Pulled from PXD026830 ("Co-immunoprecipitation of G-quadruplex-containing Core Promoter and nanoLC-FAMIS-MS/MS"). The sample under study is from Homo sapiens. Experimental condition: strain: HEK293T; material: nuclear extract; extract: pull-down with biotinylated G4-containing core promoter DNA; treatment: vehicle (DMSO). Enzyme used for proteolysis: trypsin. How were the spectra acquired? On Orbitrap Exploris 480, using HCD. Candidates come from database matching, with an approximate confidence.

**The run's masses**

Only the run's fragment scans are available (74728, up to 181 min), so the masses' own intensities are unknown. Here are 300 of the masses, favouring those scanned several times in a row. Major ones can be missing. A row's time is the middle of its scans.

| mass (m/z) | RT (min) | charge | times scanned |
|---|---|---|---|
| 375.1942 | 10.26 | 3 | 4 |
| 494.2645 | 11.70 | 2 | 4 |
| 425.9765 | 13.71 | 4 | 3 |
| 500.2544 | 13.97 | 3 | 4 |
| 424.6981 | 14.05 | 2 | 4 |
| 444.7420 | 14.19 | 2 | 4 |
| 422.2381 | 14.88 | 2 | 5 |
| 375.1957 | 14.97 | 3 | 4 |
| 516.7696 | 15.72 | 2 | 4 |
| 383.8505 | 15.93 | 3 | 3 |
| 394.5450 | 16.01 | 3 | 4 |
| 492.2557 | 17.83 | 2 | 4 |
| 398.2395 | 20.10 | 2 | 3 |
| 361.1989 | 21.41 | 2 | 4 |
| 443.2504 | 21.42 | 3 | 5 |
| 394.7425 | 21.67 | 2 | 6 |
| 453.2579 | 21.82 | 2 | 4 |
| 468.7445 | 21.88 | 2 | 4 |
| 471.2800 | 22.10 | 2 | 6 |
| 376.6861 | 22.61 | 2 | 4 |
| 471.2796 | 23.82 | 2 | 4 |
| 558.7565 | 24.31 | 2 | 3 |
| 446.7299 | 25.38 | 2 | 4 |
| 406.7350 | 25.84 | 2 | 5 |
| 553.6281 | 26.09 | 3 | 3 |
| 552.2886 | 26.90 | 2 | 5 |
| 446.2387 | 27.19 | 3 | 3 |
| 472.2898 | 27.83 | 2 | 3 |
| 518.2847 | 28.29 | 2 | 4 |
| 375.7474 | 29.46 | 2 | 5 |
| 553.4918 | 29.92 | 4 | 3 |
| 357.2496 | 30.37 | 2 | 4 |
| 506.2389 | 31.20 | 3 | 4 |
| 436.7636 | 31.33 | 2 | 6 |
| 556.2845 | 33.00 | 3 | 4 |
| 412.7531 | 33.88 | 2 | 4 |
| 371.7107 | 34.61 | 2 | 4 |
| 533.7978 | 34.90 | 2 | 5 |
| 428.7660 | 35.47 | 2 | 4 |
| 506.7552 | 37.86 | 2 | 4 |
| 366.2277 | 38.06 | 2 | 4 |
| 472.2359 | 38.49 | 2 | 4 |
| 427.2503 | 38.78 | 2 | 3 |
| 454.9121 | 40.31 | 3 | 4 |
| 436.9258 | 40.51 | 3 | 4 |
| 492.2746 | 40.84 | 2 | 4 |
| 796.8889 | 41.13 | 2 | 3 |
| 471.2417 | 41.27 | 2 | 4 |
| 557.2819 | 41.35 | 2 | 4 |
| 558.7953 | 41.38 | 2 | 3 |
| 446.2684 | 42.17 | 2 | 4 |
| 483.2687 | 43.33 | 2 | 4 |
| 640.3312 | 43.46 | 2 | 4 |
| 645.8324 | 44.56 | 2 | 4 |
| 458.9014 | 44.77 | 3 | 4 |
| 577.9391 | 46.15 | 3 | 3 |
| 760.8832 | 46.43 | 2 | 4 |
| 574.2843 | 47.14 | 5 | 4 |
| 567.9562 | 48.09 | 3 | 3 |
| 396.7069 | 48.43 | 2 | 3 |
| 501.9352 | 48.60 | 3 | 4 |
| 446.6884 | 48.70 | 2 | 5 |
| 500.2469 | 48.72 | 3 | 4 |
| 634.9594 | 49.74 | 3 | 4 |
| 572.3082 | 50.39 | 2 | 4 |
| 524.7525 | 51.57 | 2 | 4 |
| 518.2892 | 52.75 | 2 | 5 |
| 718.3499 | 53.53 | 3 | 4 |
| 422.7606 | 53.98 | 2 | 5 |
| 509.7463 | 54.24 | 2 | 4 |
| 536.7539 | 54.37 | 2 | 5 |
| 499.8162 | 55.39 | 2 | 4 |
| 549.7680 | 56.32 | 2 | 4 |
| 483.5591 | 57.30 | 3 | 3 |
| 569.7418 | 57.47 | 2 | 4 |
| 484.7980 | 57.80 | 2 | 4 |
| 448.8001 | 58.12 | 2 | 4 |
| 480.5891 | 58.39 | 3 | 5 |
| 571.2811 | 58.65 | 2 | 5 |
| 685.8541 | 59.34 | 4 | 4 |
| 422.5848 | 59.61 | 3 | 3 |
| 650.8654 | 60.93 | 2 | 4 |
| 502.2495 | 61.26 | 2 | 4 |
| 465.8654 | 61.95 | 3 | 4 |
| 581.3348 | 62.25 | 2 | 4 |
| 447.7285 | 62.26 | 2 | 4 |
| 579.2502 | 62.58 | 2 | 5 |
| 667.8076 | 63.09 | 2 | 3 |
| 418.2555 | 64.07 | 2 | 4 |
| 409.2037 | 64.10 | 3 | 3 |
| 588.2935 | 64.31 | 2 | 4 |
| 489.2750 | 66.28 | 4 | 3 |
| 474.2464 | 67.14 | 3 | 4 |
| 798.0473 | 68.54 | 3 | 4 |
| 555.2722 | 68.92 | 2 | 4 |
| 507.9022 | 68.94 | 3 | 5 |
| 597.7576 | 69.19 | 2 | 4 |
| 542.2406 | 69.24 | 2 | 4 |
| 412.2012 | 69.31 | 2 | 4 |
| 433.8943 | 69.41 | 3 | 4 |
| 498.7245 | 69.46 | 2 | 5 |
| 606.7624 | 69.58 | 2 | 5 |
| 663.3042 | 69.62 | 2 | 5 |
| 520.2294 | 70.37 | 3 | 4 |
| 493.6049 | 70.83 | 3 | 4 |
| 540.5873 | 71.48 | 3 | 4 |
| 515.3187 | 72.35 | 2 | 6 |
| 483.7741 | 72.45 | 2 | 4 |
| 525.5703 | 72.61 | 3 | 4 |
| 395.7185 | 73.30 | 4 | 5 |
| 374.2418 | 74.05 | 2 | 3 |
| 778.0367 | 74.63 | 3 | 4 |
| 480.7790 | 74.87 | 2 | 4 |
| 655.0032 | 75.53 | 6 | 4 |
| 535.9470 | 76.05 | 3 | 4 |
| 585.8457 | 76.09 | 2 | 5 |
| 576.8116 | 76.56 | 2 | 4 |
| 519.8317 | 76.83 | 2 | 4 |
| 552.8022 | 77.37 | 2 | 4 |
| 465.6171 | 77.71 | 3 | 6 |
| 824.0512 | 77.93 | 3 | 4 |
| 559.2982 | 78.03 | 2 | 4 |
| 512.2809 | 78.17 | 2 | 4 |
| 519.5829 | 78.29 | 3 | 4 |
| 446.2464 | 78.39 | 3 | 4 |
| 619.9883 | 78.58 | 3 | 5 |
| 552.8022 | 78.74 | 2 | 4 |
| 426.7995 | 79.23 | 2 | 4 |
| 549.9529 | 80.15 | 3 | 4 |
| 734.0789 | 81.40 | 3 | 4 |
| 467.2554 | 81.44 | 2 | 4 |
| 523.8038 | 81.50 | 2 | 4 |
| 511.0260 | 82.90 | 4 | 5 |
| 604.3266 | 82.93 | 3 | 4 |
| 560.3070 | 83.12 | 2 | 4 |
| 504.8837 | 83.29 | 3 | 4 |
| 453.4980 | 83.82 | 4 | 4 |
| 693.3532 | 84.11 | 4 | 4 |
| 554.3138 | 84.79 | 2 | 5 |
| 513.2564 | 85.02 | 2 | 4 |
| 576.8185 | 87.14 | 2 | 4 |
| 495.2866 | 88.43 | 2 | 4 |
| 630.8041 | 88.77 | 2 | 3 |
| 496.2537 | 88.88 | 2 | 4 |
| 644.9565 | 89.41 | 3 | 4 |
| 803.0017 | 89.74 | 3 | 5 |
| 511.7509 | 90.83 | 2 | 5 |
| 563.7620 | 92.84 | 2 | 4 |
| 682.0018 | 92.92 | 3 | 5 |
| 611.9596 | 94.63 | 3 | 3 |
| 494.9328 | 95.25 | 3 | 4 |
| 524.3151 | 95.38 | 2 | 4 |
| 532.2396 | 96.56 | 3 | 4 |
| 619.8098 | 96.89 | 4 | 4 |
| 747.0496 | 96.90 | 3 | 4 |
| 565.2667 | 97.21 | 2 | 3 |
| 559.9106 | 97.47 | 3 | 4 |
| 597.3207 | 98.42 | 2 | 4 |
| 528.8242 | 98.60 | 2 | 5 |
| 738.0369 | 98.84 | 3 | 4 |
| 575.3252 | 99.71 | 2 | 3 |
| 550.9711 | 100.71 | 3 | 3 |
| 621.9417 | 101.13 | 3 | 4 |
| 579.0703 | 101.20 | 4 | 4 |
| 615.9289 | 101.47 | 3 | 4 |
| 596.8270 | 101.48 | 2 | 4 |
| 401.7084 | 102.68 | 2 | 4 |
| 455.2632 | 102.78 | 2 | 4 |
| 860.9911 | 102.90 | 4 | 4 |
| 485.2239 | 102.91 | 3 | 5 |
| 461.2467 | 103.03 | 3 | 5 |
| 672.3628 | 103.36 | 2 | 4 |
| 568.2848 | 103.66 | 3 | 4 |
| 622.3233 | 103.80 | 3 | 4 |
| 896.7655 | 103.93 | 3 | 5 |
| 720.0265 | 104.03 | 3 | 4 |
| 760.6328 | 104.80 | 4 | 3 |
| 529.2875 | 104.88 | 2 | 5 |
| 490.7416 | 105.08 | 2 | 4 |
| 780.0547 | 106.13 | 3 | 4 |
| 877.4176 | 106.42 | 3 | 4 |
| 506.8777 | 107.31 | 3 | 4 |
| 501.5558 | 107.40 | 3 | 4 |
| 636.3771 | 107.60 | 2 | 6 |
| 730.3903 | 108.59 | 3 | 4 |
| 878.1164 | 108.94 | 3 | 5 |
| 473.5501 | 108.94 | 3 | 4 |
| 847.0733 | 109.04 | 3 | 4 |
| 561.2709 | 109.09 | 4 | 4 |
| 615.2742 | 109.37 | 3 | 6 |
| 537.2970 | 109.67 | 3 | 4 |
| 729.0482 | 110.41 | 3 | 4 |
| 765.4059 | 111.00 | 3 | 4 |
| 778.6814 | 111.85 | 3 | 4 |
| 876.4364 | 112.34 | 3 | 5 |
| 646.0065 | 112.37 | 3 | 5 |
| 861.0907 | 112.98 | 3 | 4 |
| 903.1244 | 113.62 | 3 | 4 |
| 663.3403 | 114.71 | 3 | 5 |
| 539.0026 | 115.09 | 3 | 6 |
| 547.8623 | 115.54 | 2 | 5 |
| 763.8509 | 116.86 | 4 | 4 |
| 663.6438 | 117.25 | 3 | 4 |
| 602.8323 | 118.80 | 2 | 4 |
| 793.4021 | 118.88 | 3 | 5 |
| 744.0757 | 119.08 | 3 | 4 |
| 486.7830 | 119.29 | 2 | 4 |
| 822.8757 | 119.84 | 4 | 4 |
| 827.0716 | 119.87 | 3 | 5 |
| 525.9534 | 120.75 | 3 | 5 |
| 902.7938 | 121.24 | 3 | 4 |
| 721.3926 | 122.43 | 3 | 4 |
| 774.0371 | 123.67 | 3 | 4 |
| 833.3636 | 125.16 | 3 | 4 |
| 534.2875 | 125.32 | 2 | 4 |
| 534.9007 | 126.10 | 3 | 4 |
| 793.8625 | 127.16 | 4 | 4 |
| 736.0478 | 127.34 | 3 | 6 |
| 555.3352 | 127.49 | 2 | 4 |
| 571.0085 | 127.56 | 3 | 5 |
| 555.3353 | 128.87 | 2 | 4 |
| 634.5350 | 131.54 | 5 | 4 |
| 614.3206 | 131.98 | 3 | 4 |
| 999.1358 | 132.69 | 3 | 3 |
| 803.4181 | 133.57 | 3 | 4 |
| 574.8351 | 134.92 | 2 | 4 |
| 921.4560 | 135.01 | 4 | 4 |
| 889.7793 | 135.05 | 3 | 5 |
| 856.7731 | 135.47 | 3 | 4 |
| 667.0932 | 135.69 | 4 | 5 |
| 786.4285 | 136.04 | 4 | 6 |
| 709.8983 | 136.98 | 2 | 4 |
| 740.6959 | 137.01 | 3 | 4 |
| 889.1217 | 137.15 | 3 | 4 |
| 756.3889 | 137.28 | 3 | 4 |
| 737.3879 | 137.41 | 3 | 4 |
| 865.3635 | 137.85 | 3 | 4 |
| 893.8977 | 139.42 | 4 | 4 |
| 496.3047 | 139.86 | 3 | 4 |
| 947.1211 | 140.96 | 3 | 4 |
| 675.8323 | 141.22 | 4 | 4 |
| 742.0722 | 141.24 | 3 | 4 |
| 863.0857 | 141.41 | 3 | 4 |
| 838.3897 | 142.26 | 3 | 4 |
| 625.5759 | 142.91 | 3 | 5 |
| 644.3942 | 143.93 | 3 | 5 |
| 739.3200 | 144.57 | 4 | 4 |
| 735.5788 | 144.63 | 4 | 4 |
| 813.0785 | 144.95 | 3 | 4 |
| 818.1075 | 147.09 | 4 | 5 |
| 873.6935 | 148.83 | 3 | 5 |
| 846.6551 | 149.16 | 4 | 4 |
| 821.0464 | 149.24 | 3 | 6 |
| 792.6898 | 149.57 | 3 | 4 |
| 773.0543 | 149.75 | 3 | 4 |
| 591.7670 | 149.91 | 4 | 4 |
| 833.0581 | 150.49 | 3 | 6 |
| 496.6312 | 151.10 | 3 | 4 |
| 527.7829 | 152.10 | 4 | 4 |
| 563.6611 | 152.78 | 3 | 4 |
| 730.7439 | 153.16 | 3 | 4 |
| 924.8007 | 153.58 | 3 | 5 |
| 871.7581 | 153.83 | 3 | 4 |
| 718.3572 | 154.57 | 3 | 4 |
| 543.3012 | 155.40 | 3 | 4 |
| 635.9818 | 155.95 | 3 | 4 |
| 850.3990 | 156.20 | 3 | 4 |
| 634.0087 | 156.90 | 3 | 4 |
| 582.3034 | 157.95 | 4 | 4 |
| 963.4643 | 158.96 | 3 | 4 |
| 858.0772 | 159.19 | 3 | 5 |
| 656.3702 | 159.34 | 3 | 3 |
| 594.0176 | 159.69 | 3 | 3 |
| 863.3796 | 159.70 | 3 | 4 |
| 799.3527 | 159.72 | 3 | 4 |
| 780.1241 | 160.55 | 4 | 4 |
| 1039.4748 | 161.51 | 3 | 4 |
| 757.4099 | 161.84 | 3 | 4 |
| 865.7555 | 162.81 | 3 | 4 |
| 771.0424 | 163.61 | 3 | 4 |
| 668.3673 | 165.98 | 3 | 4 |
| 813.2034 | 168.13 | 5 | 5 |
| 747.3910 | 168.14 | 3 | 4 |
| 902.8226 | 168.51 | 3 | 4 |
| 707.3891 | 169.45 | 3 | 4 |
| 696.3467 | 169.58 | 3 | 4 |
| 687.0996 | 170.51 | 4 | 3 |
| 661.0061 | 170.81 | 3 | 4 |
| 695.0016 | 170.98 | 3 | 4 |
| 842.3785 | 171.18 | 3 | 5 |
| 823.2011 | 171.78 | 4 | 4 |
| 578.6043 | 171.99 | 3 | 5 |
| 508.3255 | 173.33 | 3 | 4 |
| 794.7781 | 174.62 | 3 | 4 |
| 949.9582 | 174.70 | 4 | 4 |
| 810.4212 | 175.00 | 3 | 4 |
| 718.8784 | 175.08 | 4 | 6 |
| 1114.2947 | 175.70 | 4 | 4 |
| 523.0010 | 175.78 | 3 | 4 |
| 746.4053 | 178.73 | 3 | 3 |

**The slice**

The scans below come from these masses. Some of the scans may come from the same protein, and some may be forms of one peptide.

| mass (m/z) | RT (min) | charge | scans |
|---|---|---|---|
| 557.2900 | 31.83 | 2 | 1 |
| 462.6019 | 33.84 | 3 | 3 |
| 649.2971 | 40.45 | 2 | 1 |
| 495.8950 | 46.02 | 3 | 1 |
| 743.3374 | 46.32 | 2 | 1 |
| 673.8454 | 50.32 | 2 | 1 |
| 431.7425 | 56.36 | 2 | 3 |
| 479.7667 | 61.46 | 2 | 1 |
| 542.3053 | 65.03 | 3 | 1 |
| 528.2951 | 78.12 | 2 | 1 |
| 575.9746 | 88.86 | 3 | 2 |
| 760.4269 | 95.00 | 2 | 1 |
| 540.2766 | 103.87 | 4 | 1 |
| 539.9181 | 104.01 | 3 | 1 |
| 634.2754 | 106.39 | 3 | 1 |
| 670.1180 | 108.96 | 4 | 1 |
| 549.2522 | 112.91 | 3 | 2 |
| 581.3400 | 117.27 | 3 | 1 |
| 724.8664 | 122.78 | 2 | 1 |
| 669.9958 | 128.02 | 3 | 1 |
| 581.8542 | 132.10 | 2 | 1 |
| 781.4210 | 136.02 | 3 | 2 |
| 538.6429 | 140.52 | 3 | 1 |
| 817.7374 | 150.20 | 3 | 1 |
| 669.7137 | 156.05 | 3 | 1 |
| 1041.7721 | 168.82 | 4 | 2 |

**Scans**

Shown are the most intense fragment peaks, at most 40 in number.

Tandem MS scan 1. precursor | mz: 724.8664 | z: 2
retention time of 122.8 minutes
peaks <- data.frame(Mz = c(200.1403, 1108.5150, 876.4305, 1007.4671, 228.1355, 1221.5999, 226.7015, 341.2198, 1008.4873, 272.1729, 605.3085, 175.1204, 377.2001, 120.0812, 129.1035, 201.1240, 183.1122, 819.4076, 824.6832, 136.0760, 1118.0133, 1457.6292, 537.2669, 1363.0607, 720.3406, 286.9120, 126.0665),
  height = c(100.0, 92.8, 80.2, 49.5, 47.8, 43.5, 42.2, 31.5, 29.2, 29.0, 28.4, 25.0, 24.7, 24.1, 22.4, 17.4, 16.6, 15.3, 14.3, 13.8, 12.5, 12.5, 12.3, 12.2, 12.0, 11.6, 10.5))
Matched peaks: y1 175.1204; a2 200.1403; b2 228.1355; b3 341.2198; y3 377.2001; y5 605.3085; y6 720.3406; y7 819.4076; y8 876.4305; y9 1007.4671; y10 1108.5150; y11 1221.5999
Proposed peptide: NLLTMGVDIDMAR (near certain)
Protein: Transcription termination factor 1, mitochondrial (MTERF1, Q99551)

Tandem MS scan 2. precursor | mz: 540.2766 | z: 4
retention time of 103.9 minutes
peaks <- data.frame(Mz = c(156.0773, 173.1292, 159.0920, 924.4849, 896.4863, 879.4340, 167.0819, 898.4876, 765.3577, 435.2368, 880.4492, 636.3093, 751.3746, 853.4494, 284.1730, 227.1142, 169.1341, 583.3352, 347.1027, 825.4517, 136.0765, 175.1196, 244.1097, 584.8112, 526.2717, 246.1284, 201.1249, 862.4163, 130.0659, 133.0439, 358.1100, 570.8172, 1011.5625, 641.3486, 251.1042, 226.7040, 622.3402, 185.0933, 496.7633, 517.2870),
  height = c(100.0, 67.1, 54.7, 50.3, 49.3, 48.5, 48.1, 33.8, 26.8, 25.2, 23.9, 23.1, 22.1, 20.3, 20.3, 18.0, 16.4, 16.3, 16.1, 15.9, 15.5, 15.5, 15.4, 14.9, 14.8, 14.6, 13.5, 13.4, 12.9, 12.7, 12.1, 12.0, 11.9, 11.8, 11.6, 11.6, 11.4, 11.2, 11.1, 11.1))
Matched peaks: imm(C(cam)) 133.0439; imm(W) 159.0920; y2 284.1730; y4 583.3352; y7 898.4876; y8 1011.5625
Proposed peptide: WLIKEMDAC[Carbamidomethyl]LSDIWLHK (toss-up)
Protein: 3'-5' RNA helicase YTHDC2 (YTHDC2, Q9H6S0), if the peptide is right

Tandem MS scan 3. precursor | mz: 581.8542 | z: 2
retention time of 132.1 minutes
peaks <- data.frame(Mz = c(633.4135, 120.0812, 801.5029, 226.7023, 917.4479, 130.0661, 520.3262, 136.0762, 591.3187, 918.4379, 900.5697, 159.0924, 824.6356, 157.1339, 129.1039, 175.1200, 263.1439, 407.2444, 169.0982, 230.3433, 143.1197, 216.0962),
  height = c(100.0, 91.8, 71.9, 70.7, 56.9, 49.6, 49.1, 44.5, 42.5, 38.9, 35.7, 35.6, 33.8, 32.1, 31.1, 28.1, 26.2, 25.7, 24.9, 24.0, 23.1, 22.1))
Matched peaks: y2 263.1439; b4 407.2444; b5 520.3262; b6 633.4135; b8 801.5029; b9 900.5697
Proposed peptide: HLGVILPAVML (near certain)
Protein: Stalled ribosome sensor GCN1 (GCN1, Q92616)

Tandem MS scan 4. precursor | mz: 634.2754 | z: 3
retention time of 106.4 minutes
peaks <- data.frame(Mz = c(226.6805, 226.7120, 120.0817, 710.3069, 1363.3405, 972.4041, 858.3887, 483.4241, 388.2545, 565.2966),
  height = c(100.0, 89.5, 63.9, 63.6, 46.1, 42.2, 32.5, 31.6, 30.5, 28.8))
Matched peaks: imm(F) 120.0817; y5 710.3069; y7 972.4041
Proposed peptide: LNGDETAVEDFC[Carbamidomethyl]NNFR (toss-up)
Protein: Jerky protein homolog-like (JRKL, Q9Y4A0), if the peptide is right

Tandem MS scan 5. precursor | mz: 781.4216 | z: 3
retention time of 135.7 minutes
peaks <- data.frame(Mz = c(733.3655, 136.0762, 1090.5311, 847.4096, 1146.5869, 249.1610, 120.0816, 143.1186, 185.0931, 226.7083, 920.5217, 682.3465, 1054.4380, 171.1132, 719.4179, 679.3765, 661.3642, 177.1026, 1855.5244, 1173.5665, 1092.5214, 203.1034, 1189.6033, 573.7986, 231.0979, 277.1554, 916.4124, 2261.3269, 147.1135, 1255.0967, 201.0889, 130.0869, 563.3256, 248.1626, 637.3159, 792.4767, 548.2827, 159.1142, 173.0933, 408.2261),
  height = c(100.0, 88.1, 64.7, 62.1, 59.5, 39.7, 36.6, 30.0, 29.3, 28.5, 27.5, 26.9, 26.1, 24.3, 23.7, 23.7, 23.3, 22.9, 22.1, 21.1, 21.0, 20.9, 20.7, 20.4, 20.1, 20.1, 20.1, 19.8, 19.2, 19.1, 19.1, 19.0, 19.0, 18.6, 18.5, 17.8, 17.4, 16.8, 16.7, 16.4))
Matched peaks: y1-NH3 130.0869; imm(Y) 136.0762; y1 147.1135; a2 249.1610; b2 277.1554; internal PPNV 408.2261; y5 563.3256; y11^2 573.7986; y7 719.4179; y11 1146.5869
Proposed peptide: YLPPNVASLIQPSDQGVIATMK (toss-up)
Protein: Jerky protein homolog-like (JRKL, Q9Y4A0), if the peptide is right

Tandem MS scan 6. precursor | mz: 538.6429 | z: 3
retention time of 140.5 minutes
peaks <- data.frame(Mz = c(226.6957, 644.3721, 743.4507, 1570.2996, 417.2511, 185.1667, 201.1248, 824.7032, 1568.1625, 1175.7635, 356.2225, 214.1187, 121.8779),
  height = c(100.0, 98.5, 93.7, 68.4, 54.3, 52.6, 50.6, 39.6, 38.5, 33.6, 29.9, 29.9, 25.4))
Matched peaks: a2 185.1667; internal VT 201.1248; internal VN 214.1187; y3 417.2511; y5 644.3721; y6 743.4507
Proposed peptide: IVTSDLEIVNILER (toss-up)
Protein: Transcription termination factor 1, mitochondrial (MTERF1, Q99551), if the peptide is right

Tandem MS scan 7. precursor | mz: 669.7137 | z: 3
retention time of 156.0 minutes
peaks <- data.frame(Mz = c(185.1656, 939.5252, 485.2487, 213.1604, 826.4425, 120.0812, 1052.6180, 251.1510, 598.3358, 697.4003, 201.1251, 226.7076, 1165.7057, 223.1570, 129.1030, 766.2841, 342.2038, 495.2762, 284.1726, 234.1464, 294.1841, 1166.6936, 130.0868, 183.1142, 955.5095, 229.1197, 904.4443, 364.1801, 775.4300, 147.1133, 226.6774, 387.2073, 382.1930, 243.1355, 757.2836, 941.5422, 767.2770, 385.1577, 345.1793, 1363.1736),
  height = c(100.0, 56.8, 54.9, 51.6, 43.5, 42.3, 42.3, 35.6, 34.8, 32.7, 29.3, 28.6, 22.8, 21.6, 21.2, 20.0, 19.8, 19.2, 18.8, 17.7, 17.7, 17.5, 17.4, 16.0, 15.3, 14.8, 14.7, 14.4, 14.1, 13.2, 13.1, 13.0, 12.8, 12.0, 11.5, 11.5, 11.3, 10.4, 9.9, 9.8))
Matched peaks: y1-H2O 129.1030; y1-NH3 130.0868; y1 147.1133; a2 185.1656; internal VE-CO 201.1251; b2 213.1604; internal VE 229.1197; internal LE 243.1355; y2 284.1726; b3 342.2038; internal C[Carbamidomethyl]LL 387.2073; y5 485.2487; y6 598.3358; y7 697.4003; y14-NH3^2 775.4300; y8 826.4425; y9 939.5252; y10 1052.6180; y11 1165.7057
Proposed peptide: LVEVQC[Carbamidomethyl]LLLLEVLGGSHK (near certain)
Protein: Stalled ribosome sensor GCN1 (GCN1, Q92616)

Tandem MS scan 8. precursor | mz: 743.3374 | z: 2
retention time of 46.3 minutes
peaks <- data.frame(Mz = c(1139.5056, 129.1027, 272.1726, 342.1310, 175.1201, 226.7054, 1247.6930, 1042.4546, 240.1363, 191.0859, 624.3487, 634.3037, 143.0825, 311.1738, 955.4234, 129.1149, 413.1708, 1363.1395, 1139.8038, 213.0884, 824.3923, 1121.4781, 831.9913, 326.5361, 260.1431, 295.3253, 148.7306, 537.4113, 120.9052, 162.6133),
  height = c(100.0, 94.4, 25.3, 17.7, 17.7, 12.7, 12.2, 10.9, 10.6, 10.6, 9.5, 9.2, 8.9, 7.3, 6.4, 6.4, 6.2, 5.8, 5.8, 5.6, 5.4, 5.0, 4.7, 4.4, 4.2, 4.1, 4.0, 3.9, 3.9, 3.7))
Matched peaks: imm(R) 129.1149; y1 175.1201; a2 191.0859; y10^2 634.3037; y6 824.3923; y7 955.4234; y8 1042.4546; y9 1139.5056
Proposed peptide: SMKPSMYEELDR (near certain)
Protein: Jerky protein homolog-like (JRKL, Q9Y4A0)

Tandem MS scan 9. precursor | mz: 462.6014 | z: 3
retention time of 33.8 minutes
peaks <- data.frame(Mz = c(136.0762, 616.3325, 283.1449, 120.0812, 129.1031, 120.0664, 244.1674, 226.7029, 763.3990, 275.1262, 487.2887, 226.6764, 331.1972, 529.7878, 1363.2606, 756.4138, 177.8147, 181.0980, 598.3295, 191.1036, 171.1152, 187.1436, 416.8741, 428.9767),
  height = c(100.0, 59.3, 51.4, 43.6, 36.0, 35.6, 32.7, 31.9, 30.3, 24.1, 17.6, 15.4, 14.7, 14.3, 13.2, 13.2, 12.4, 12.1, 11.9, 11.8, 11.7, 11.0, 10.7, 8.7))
Matched peaks: no assignments
Proposed peptide: no peptide assigned

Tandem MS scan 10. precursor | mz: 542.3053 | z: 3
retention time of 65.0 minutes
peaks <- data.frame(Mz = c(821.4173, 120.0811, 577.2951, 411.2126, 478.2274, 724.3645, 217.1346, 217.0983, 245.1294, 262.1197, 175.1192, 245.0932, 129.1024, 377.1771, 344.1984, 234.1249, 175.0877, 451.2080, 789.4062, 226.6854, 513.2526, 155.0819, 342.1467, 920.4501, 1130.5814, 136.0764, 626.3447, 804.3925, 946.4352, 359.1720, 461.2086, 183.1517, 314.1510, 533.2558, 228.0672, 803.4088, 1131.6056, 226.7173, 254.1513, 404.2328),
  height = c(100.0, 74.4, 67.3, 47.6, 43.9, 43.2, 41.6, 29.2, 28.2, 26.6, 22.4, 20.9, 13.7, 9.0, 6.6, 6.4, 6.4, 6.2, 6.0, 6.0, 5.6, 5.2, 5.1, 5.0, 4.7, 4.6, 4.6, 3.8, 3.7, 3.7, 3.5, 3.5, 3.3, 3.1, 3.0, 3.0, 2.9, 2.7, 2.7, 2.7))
Matched peaks: imm(Y) 136.0764; y1 175.1192; y4 513.2526; y5 626.3447; y6 789.4062; y7 920.4501; y9 1130.5814
Proposed peptide: KIPGVPIMYISNHR (very likely)
Protein: rRNA-processing protein FCF1 homolog (FCF1, Q9Y324)
Probable second peptide in the scan: FNPFVTSDR/2 at m/z 541.77, with b2 262.1197; b3 359.1720; y3 377.1771; y4 478.2274; y5 577.2951; y6 724.3645; y7 821.4173

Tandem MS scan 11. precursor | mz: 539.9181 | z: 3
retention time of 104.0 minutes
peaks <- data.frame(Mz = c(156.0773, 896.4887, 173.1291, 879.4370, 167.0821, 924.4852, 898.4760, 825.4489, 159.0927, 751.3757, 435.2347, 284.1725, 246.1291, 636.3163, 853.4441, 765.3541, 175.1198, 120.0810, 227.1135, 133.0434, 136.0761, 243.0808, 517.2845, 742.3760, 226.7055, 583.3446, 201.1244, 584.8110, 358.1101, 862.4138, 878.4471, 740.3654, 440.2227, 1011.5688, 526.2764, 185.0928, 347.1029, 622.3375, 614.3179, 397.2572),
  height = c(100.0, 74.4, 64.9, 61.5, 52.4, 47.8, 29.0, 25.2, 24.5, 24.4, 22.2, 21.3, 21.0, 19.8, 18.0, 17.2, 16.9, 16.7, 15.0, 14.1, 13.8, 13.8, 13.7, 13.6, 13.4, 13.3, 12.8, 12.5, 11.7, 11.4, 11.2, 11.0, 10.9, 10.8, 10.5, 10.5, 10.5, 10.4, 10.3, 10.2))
Matched peaks: imm(C(cam)) 133.0434; imm(W) 159.0927; b2-H2O 243.0808; y2 284.1725; b3-H2O 358.1101; y3 397.2572; y4 583.3446; y7 898.4760; y8 1011.5688
Proposed peptide: EMDAC[Carbamidomethyl]LSDIWLHK (very likely)
Protein: 3'-5' RNA helicase YTHDC2 (YTHDC2, Q9H6S0)

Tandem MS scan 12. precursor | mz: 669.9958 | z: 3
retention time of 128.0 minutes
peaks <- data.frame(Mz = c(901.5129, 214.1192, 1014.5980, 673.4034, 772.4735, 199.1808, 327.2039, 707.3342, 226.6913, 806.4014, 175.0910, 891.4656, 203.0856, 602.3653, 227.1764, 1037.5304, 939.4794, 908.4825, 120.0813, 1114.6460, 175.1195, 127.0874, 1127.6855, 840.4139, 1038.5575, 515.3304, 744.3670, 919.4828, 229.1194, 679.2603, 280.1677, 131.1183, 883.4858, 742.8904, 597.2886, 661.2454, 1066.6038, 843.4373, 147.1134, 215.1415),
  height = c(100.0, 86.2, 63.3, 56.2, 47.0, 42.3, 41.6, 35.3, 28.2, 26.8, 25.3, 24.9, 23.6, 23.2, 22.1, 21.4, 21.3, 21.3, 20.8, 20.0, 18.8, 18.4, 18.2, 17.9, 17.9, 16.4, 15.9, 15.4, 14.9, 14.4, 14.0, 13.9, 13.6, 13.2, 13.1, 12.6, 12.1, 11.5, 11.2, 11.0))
Matched peaks: imm(F) 120.0813; y1 175.1195; b6-H2O 661.2454; b6 679.2603; y6 707.3342; y7 806.4014; y8 919.4828
Proposed peptide: C[Carbamidomethyl]C[Carbamidomethyl]SAVTPVTILVFC[Carbamidomethyl]GPAR (very likely)
Protein: 3'-5' RNA helicase YTHDC2 (YTHDC2, Q9H6S0)
Probable second peptide in the scan: VNILEVASGAVLR/2 at m/z 670.90, with b2 214.1192; b3 327.2039; y5 515.3304; y6 602.3653; y7 673.4034; y8 772.4735; y9 901.5129; y10 1014.5980; y11 1127.6855

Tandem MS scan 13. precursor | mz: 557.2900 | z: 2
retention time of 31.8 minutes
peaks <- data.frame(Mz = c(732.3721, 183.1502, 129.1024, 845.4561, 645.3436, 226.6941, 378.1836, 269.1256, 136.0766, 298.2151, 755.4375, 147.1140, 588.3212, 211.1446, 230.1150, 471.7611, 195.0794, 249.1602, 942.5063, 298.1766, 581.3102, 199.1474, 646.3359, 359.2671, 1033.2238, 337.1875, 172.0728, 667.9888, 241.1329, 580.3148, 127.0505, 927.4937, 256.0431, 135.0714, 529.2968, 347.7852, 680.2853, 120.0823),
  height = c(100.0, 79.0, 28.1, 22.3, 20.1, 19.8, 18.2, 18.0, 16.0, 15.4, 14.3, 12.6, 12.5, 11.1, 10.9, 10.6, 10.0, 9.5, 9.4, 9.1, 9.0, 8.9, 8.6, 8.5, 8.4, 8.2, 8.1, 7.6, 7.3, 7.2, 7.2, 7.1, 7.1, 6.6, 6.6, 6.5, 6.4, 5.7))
Matched peaks: y1-H2O 129.1024; y1 147.1140; b2 172.0728; internal PI-CO 183.1502; internal PI 211.1446; a3 241.1329; b3 269.1256; internal PIS 298.1766; y3 378.1836; y9^2 471.7611; y5 588.3212; y6 645.3436; y7 732.3721; y8 845.4561; y9 942.5063
Proposed peptide: GNPISGPIC[Carbamidomethyl]AK (near certain)
Protein: Jerky protein homolog-like (JRKL, Q9Y4A0)

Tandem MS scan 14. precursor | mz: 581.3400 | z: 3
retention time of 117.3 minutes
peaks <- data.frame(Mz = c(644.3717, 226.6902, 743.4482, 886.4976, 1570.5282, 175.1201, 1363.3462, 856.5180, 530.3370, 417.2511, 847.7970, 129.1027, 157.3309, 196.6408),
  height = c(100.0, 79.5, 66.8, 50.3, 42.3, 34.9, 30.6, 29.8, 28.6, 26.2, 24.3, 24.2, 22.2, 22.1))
Matched peaks: y1 175.1201; y3 417.2511; y4 530.3370; b6 644.3717; y6 743.4482; y7 856.5180; b8 886.4976
Proposed peptide: KIVTSDLEIVNILER (very likely)
Protein: Transcription termination factor 1, mitochondrial (MTERF1, Q99551)

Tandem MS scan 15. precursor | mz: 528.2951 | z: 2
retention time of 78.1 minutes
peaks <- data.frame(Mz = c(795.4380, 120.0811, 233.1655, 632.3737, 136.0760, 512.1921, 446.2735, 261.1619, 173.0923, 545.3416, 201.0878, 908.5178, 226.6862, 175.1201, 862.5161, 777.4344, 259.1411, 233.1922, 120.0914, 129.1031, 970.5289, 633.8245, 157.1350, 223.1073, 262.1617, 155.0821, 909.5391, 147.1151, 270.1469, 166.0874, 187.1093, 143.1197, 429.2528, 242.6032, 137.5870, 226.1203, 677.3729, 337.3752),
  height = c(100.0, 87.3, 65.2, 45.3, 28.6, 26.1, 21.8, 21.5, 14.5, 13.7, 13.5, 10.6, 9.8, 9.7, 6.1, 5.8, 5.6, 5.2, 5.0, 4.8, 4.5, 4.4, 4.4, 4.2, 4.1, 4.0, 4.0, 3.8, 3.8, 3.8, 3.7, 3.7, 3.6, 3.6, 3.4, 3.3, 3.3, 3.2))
Matched peaks: imm(F) 120.0811; imm(Y) 136.0760; y1 175.1201; internal SV 187.1093; a2 233.1655; y2-NH3 259.1411; b2 261.1619; y4 446.2735; y5 545.3416; y6 632.3737; y7-H2O 777.4344; y7 795.4380; y8 908.5178
Proposed peptide: FLYSVGLTR (very likely)
Protein: Transcription termination factor 1, mitochondrial (MTERF1, Q99551)

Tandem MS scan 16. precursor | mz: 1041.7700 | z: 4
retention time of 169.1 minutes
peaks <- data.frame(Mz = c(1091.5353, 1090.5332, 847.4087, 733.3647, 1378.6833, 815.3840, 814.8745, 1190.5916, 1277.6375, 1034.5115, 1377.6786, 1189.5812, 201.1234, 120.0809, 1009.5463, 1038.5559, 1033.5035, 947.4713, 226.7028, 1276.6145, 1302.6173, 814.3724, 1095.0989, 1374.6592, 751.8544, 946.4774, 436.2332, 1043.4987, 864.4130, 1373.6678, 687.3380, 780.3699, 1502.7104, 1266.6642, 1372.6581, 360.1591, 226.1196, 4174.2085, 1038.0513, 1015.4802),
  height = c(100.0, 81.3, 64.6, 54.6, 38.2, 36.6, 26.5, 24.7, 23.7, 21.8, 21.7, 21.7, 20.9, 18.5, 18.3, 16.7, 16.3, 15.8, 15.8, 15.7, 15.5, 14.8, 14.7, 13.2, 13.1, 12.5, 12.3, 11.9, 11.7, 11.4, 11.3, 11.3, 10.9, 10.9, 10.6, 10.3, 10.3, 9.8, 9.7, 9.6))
Matched peaks: imm(F) 120.0809; a2 201.1234; y17^2 1009.5463; y18^2 1038.0513; y18^2 13C 1038.5559; b23^2 1377.6786
Proposed peptide: EVPQHPSC[Carbamidomethyl]LFFQYNTQLGPPYHILVDTNFINFSIK (toss-up)
Protein: rRNA-processing protein FCF1 homolog (FCF1, Q9Y324), if the peptide is right
Probable second peptide in the scan: TEQGGAHFSVSSLAEGSVTSVGSVNPAENFR/3 at m/z 1041.16, with y3 436.2332; y6 733.3647; y7 847.4087; y8 946.4774; y9 1033.5035; y10 1090.5332; b14 1372.6581

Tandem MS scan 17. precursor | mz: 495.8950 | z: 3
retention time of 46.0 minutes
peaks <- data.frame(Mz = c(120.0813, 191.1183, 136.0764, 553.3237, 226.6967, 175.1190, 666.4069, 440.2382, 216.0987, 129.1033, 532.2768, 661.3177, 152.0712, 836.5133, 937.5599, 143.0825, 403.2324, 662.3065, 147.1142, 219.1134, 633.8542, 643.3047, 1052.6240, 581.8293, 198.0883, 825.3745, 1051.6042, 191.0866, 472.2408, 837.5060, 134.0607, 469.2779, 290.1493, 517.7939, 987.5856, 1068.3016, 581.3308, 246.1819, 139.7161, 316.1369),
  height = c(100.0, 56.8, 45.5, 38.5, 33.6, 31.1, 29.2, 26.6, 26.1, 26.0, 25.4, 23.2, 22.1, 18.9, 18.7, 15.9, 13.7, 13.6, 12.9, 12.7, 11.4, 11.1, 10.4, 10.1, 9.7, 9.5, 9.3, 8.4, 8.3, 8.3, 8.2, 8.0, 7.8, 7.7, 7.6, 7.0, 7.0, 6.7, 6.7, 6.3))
Matched peaks: imm(Y) 136.0764; y1 175.1190; a2 191.0866; y2 290.1493; internal PSM 316.1369; y3 403.2324; y4 532.2768; y5-H2O 643.3047; y5 661.3177; b6 662.3065; b7 825.3745
Proposed peptide: SMKPSMYEELDR (near certain)
Protein: Jerky protein homolog-like (JRKL, Q9Y4A0)

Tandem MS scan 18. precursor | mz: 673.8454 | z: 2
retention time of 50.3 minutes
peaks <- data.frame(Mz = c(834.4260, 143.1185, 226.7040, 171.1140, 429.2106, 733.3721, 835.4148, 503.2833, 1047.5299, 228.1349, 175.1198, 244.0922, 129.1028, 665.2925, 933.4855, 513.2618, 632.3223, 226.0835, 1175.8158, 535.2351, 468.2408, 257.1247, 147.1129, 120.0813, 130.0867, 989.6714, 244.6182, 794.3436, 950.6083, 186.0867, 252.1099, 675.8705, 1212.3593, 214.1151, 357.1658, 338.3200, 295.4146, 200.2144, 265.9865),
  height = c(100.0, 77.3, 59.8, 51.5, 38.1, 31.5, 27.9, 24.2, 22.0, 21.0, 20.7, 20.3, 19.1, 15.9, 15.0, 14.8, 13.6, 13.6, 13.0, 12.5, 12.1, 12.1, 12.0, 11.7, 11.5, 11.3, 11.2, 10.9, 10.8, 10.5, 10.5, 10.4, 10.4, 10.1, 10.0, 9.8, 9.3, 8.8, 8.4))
Matched peaks: y1-H2O 129.1028; y1-NH3 130.0867; a2 143.1185; y1 147.1129; b2 171.1140; internal EN-H2O 226.0835; internal NL 228.1349; internal EN 244.0922; y4 503.2833; b5 513.2618; y5 632.3223; y6 733.3721; y7 834.4260; y8 933.4855; y9 1047.5299
Proposed peptide: GLENVTTENLEK (near certain)
Protein: Jerky protein homolog-like (JRKL, Q9Y4A0)

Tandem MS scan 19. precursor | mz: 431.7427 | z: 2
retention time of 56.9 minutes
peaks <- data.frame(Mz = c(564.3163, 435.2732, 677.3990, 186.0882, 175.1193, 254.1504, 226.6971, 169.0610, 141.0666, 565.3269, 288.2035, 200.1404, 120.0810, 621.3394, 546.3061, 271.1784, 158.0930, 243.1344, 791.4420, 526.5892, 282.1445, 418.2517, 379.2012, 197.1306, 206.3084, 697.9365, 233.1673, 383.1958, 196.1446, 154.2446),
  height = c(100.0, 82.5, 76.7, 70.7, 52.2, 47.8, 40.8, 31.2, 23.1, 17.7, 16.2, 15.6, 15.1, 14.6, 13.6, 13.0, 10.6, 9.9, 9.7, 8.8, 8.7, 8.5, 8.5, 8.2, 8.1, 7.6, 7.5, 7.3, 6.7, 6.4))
Matched peaks: imm(F) 120.0810; a2 158.0930; b2-NH3 169.0610; y1 175.1193; b2 186.0882; internal IE 243.1344; a3 271.1784; b3-NH3 282.1445; y2 288.2035; y3 435.2732; y4-H2O 546.3061; y4 564.3163; y5 677.3990; y6 791.4420
Proposed peptide: ANIEFLR (near certain)
Protein: Transcription termination factor 1, mitochondrial (MTERF1, Q99551)

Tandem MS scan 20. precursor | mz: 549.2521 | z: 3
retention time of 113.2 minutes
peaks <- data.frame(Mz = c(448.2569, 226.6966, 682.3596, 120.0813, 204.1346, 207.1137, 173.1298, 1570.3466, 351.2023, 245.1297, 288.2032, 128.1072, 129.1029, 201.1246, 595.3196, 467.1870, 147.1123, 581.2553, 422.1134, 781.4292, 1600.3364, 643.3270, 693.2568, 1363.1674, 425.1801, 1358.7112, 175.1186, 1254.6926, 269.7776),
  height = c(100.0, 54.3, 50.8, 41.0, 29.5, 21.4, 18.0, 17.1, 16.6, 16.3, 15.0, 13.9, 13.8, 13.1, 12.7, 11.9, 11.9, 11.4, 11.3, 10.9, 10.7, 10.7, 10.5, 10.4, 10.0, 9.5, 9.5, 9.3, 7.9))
Matched peaks: no assignments
Proposed peptide: not identified

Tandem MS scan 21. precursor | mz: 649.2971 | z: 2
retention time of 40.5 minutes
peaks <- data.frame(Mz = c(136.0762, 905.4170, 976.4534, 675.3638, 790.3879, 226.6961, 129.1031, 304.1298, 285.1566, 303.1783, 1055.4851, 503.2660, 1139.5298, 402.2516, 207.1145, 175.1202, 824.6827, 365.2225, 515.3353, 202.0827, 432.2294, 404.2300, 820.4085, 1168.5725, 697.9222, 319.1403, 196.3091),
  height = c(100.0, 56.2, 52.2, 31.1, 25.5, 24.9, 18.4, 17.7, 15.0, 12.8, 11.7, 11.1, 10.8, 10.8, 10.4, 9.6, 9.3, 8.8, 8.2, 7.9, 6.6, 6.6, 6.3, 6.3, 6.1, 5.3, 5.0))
Matched peaks: imm(Y) 136.0762; y1 175.1202; y2 303.1783; b3-H2O 304.1298; y3 402.2516; y4 515.3353; y5 675.3638; y6 790.3879; y7 905.4170; y8 976.4534; y9 1139.5298
Proposed peptide: GTYADDC[Carbamidomethyl]LVQR (near certain)
Protein: rRNA-processing protein FCF1 homolog (FCF1, Q9Y324)

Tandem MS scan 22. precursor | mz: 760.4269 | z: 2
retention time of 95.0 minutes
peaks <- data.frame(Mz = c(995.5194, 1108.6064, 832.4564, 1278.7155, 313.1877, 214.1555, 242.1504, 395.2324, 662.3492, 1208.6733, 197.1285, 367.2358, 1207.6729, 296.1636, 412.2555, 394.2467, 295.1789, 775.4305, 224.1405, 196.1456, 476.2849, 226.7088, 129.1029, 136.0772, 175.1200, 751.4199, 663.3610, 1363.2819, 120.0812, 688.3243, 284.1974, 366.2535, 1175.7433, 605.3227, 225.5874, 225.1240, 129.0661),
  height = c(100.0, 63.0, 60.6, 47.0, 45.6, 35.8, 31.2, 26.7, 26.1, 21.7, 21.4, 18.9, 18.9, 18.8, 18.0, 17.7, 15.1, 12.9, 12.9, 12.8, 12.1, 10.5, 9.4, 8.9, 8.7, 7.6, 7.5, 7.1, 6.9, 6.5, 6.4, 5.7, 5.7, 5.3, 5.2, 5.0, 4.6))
Matched peaks: imm(Y) 136.0772; y1 175.1200; a2 214.1555; b2-H2O 224.1405; b2-NH3 225.1240; b2 242.1504; internal LAV 284.1974; b3-H2O 295.1789; b3-NH3 296.1636; b3 313.1877; b4-H2O 394.2467; b4-NH3 395.2324; b4 412.2555; y4 476.2849; y5 605.3227; y6 662.3492; p-H2O^2 751.4199; y7 775.4305; y8 832.4564; y9 995.5194; y10 1108.6064; y11 1207.6729; y11 13C 1208.6733; y12 1278.7155
Proposed peptide: QLAVIYGIGETTVR (near certain)
Protein: Jerky protein homolog-like (JRKL, Q9Y4A0)

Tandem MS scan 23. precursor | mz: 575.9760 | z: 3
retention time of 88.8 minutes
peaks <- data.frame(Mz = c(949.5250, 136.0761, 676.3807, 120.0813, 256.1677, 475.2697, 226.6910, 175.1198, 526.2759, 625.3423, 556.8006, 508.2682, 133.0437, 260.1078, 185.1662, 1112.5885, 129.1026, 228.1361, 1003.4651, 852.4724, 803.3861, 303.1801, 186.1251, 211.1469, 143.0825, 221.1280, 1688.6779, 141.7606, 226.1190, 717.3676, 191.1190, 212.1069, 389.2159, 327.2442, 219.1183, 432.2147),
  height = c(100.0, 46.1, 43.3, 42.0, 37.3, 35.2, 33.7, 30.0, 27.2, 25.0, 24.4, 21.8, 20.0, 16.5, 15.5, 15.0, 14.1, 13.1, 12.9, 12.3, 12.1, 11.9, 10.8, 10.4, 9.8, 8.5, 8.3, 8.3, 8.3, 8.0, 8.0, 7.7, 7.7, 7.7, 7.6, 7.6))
Matched peaks: imm(Y) 136.0761; b2 143.0825; y1 175.1198; internal NL 228.1361; b3 256.1677; internal AGM 260.1078; y3 389.2159; y8^2 475.2697; y4-H2O 508.2682; y4 526.2759; y9^2 556.8006; y5 625.3423; y7 852.4724; y8 949.5250; y9 1112.5885
Proposed peptide: AALVAGMYPNLVHVDR (near certain)
Protein: 3'-5' RNA helicase YTHDC2 (YTHDC2, Q9H6S0)

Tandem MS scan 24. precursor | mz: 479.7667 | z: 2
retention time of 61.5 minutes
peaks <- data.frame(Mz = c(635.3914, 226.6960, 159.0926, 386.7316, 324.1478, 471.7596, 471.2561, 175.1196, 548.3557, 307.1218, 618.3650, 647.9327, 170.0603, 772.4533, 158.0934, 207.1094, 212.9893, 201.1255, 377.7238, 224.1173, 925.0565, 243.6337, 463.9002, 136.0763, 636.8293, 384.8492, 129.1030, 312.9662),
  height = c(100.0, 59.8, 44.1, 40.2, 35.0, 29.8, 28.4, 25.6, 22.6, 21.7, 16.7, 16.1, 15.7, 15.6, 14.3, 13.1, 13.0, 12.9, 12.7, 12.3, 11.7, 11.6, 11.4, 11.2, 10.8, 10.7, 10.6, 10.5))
Matched peaks: y1-NH3 158.0934; imm(W) 159.0926; y1 175.1196; internal SL 201.1255; b2 324.1478; y6-H2O^2 377.7238; y6^2 386.7316; p-NH3^2 471.2561; p-NH3^2 13C 471.7596; y4 548.3557; y5-NH3 618.3650; y5 635.3914; y6 772.4533
Proposed peptide: WHSLFLR (near certain)
Protein: 3'-5' RNA helicase YTHDC2 (YTHDC2, Q9H6S0)

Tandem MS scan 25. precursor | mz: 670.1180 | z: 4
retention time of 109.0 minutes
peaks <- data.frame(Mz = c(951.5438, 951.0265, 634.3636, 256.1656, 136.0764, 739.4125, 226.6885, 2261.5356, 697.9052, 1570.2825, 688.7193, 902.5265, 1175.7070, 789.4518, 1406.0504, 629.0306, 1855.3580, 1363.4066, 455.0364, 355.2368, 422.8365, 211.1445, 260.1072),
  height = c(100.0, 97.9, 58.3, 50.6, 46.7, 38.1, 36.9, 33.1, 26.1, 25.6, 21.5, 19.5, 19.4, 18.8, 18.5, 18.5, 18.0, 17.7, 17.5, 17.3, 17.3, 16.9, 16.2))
Matched peaks: imm(Y) 136.0764; b3 256.1656; internal AGM 260.1072; b4 355.2368; y17^3 634.3636; y18^3 688.7193; y13^2 739.4125; y16^2 902.5265; y17^2 951.0265
Proposed peptide: AALVAGMYPNLVHVDRENLVLTGPK (toss-up)
Protein: 3'-5' RNA helicase YTHDC2 (YTHDC2, Q9H6S0), if the peptide is right

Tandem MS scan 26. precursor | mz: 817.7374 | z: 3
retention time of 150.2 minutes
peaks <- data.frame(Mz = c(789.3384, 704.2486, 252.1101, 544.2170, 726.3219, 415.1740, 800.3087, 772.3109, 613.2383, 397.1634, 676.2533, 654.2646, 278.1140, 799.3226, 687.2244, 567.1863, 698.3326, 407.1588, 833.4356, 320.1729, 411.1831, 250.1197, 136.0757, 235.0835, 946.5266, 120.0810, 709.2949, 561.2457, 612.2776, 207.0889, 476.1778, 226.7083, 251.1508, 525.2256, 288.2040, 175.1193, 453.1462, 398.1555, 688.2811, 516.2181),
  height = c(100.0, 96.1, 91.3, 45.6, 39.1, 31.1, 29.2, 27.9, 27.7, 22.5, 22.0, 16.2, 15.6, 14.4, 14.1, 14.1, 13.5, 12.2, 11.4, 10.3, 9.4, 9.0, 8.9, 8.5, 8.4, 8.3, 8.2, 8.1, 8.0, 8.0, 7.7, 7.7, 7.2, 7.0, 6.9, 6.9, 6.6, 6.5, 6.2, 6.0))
Matched peaks: imm(Y) 136.0757; y1 175.1193; y2 288.2040; y7 833.4356; y8 946.5266
Proposed peptide: WLEVDSTEPGYEVLTDSEIIR (toss-up)
Protein: Jerky protein homolog-like (JRKL, Q9Y4A0), if the peptide is right

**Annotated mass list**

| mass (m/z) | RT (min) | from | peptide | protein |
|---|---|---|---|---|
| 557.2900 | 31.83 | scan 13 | GNPISGPIC[Carbamidomethyl]AK | JRKL |
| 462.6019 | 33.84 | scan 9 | not assigned | - |
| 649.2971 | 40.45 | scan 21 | GTYADDC[Carbamidomethyl]LVQR | FCF1 |
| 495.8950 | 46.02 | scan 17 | SMKPSMYEELDR | JRKL |
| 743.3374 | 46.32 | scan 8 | SMKPSMYEELDR | JRKL |
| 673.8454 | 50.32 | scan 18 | GLENVTTENLEK | JRKL |
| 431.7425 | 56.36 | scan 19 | ANIEFLR | MTERF1 |
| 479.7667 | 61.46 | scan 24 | WHSLFLR | YTHDC2 |
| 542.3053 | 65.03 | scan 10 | KIPGVPIMYISNHR | FCF1 |
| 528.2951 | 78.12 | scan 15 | FLYSVGLTR | MTERF1 |
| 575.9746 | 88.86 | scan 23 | AALVAGMYPNLVHVDR | YTHDC2 |
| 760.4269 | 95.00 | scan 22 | QLAVIYGIGETTVR | JRKL |
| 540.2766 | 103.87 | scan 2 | WLIKEMDAC[Carbamidomethyl]LSDIWLHK (uncertain) | YTHDC2, if the peptide is right |
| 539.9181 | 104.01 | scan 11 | EMDAC[Carbamidomethyl]LSDIWLHK | YTHDC2 |
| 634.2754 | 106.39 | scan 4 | LNGDETAVEDFC[Carbamidomethyl]NNFR (uncertain) | JRKL, if the peptide is right |
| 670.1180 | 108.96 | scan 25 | AALVAGMYPNLVHVDRENLVLTGPK (uncertain) | YTHDC2, if the peptide is right |
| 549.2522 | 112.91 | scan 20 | not assigned | - |
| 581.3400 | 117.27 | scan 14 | KIVTSDLEIVNILER | MTERF1 |
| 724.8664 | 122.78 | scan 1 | NLLTMGVDIDMAR | MTERF1 |
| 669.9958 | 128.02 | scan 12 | C[Carbamidomethyl]C[Carbamidomethyl]SAVTPVTILVFC[Carbamidomethyl]GPAR | YTHDC2 |
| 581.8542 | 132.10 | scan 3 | HLGVILPAVML | GCN1 |
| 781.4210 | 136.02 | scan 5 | YLPPNVASLIQPSDQGVIATMK (uncertain) | JRKL, if the peptide is right |
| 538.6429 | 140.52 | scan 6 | IVTSDLEIVNILER (uncertain) | MTERF1, if the peptide is right |
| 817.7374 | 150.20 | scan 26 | WLEVDSTEPGYEVLTDSEIIR (uncertain) | JRKL, if the peptide is right |
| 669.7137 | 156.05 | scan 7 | LVEVQC[Carbamidomethyl]LLLLEVLGGSHK | GCN1 |
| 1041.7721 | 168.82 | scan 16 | EVPQHPSC[Carbamidomethyl]LFFQYNTQLGPPYHILVDTNFINFSIK (uncertain) | FCF1, if the peptide is right |

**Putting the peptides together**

- Scans 1, 14, 15 and 19: 4 peptides of Transcription termination factor 1, mitochondrial (MTERF1, Q99551). These scans cover residues 78-90, 148-162, 182-190 and 254-260 of its 399 residues. Scan 6 may belong here too.
- Scans 3 and 7: 2 peptides of Stalled ribosome sensor GCN1 (GCN1, Q92616). These scans cover residues 142-159 and 2108-2118 of its 2671 residues.
- Scans 8, 13, 17, 18 and 22: 4 peptides of Jerky protein homolog-like (JRKL, Q9Y4A0). These scans cover residues 30-43, 70-81, 94-104 and 419-430 of its 524 residues. Scans 4, 5 and 26 may belong here too.
- Scans 10 and 21: 2 peptides of rRNA-processing protein FCF1 homolog (FCF1, Q9Y324). These scans cover residues 138-148 and 170-183 of its 198 residues. Scan 16 may belong here too.
- Scans 11, 12, 23 and 24: 4 peptides of 3'-5' RNA helicase YTHDC2 (YTHDC2, Q9H6S0). These scans cover residues 468-480, 973-988, 1051-1068 and 1130-1136 of its 1430 residues. Scans 2 and 25 may belong here too.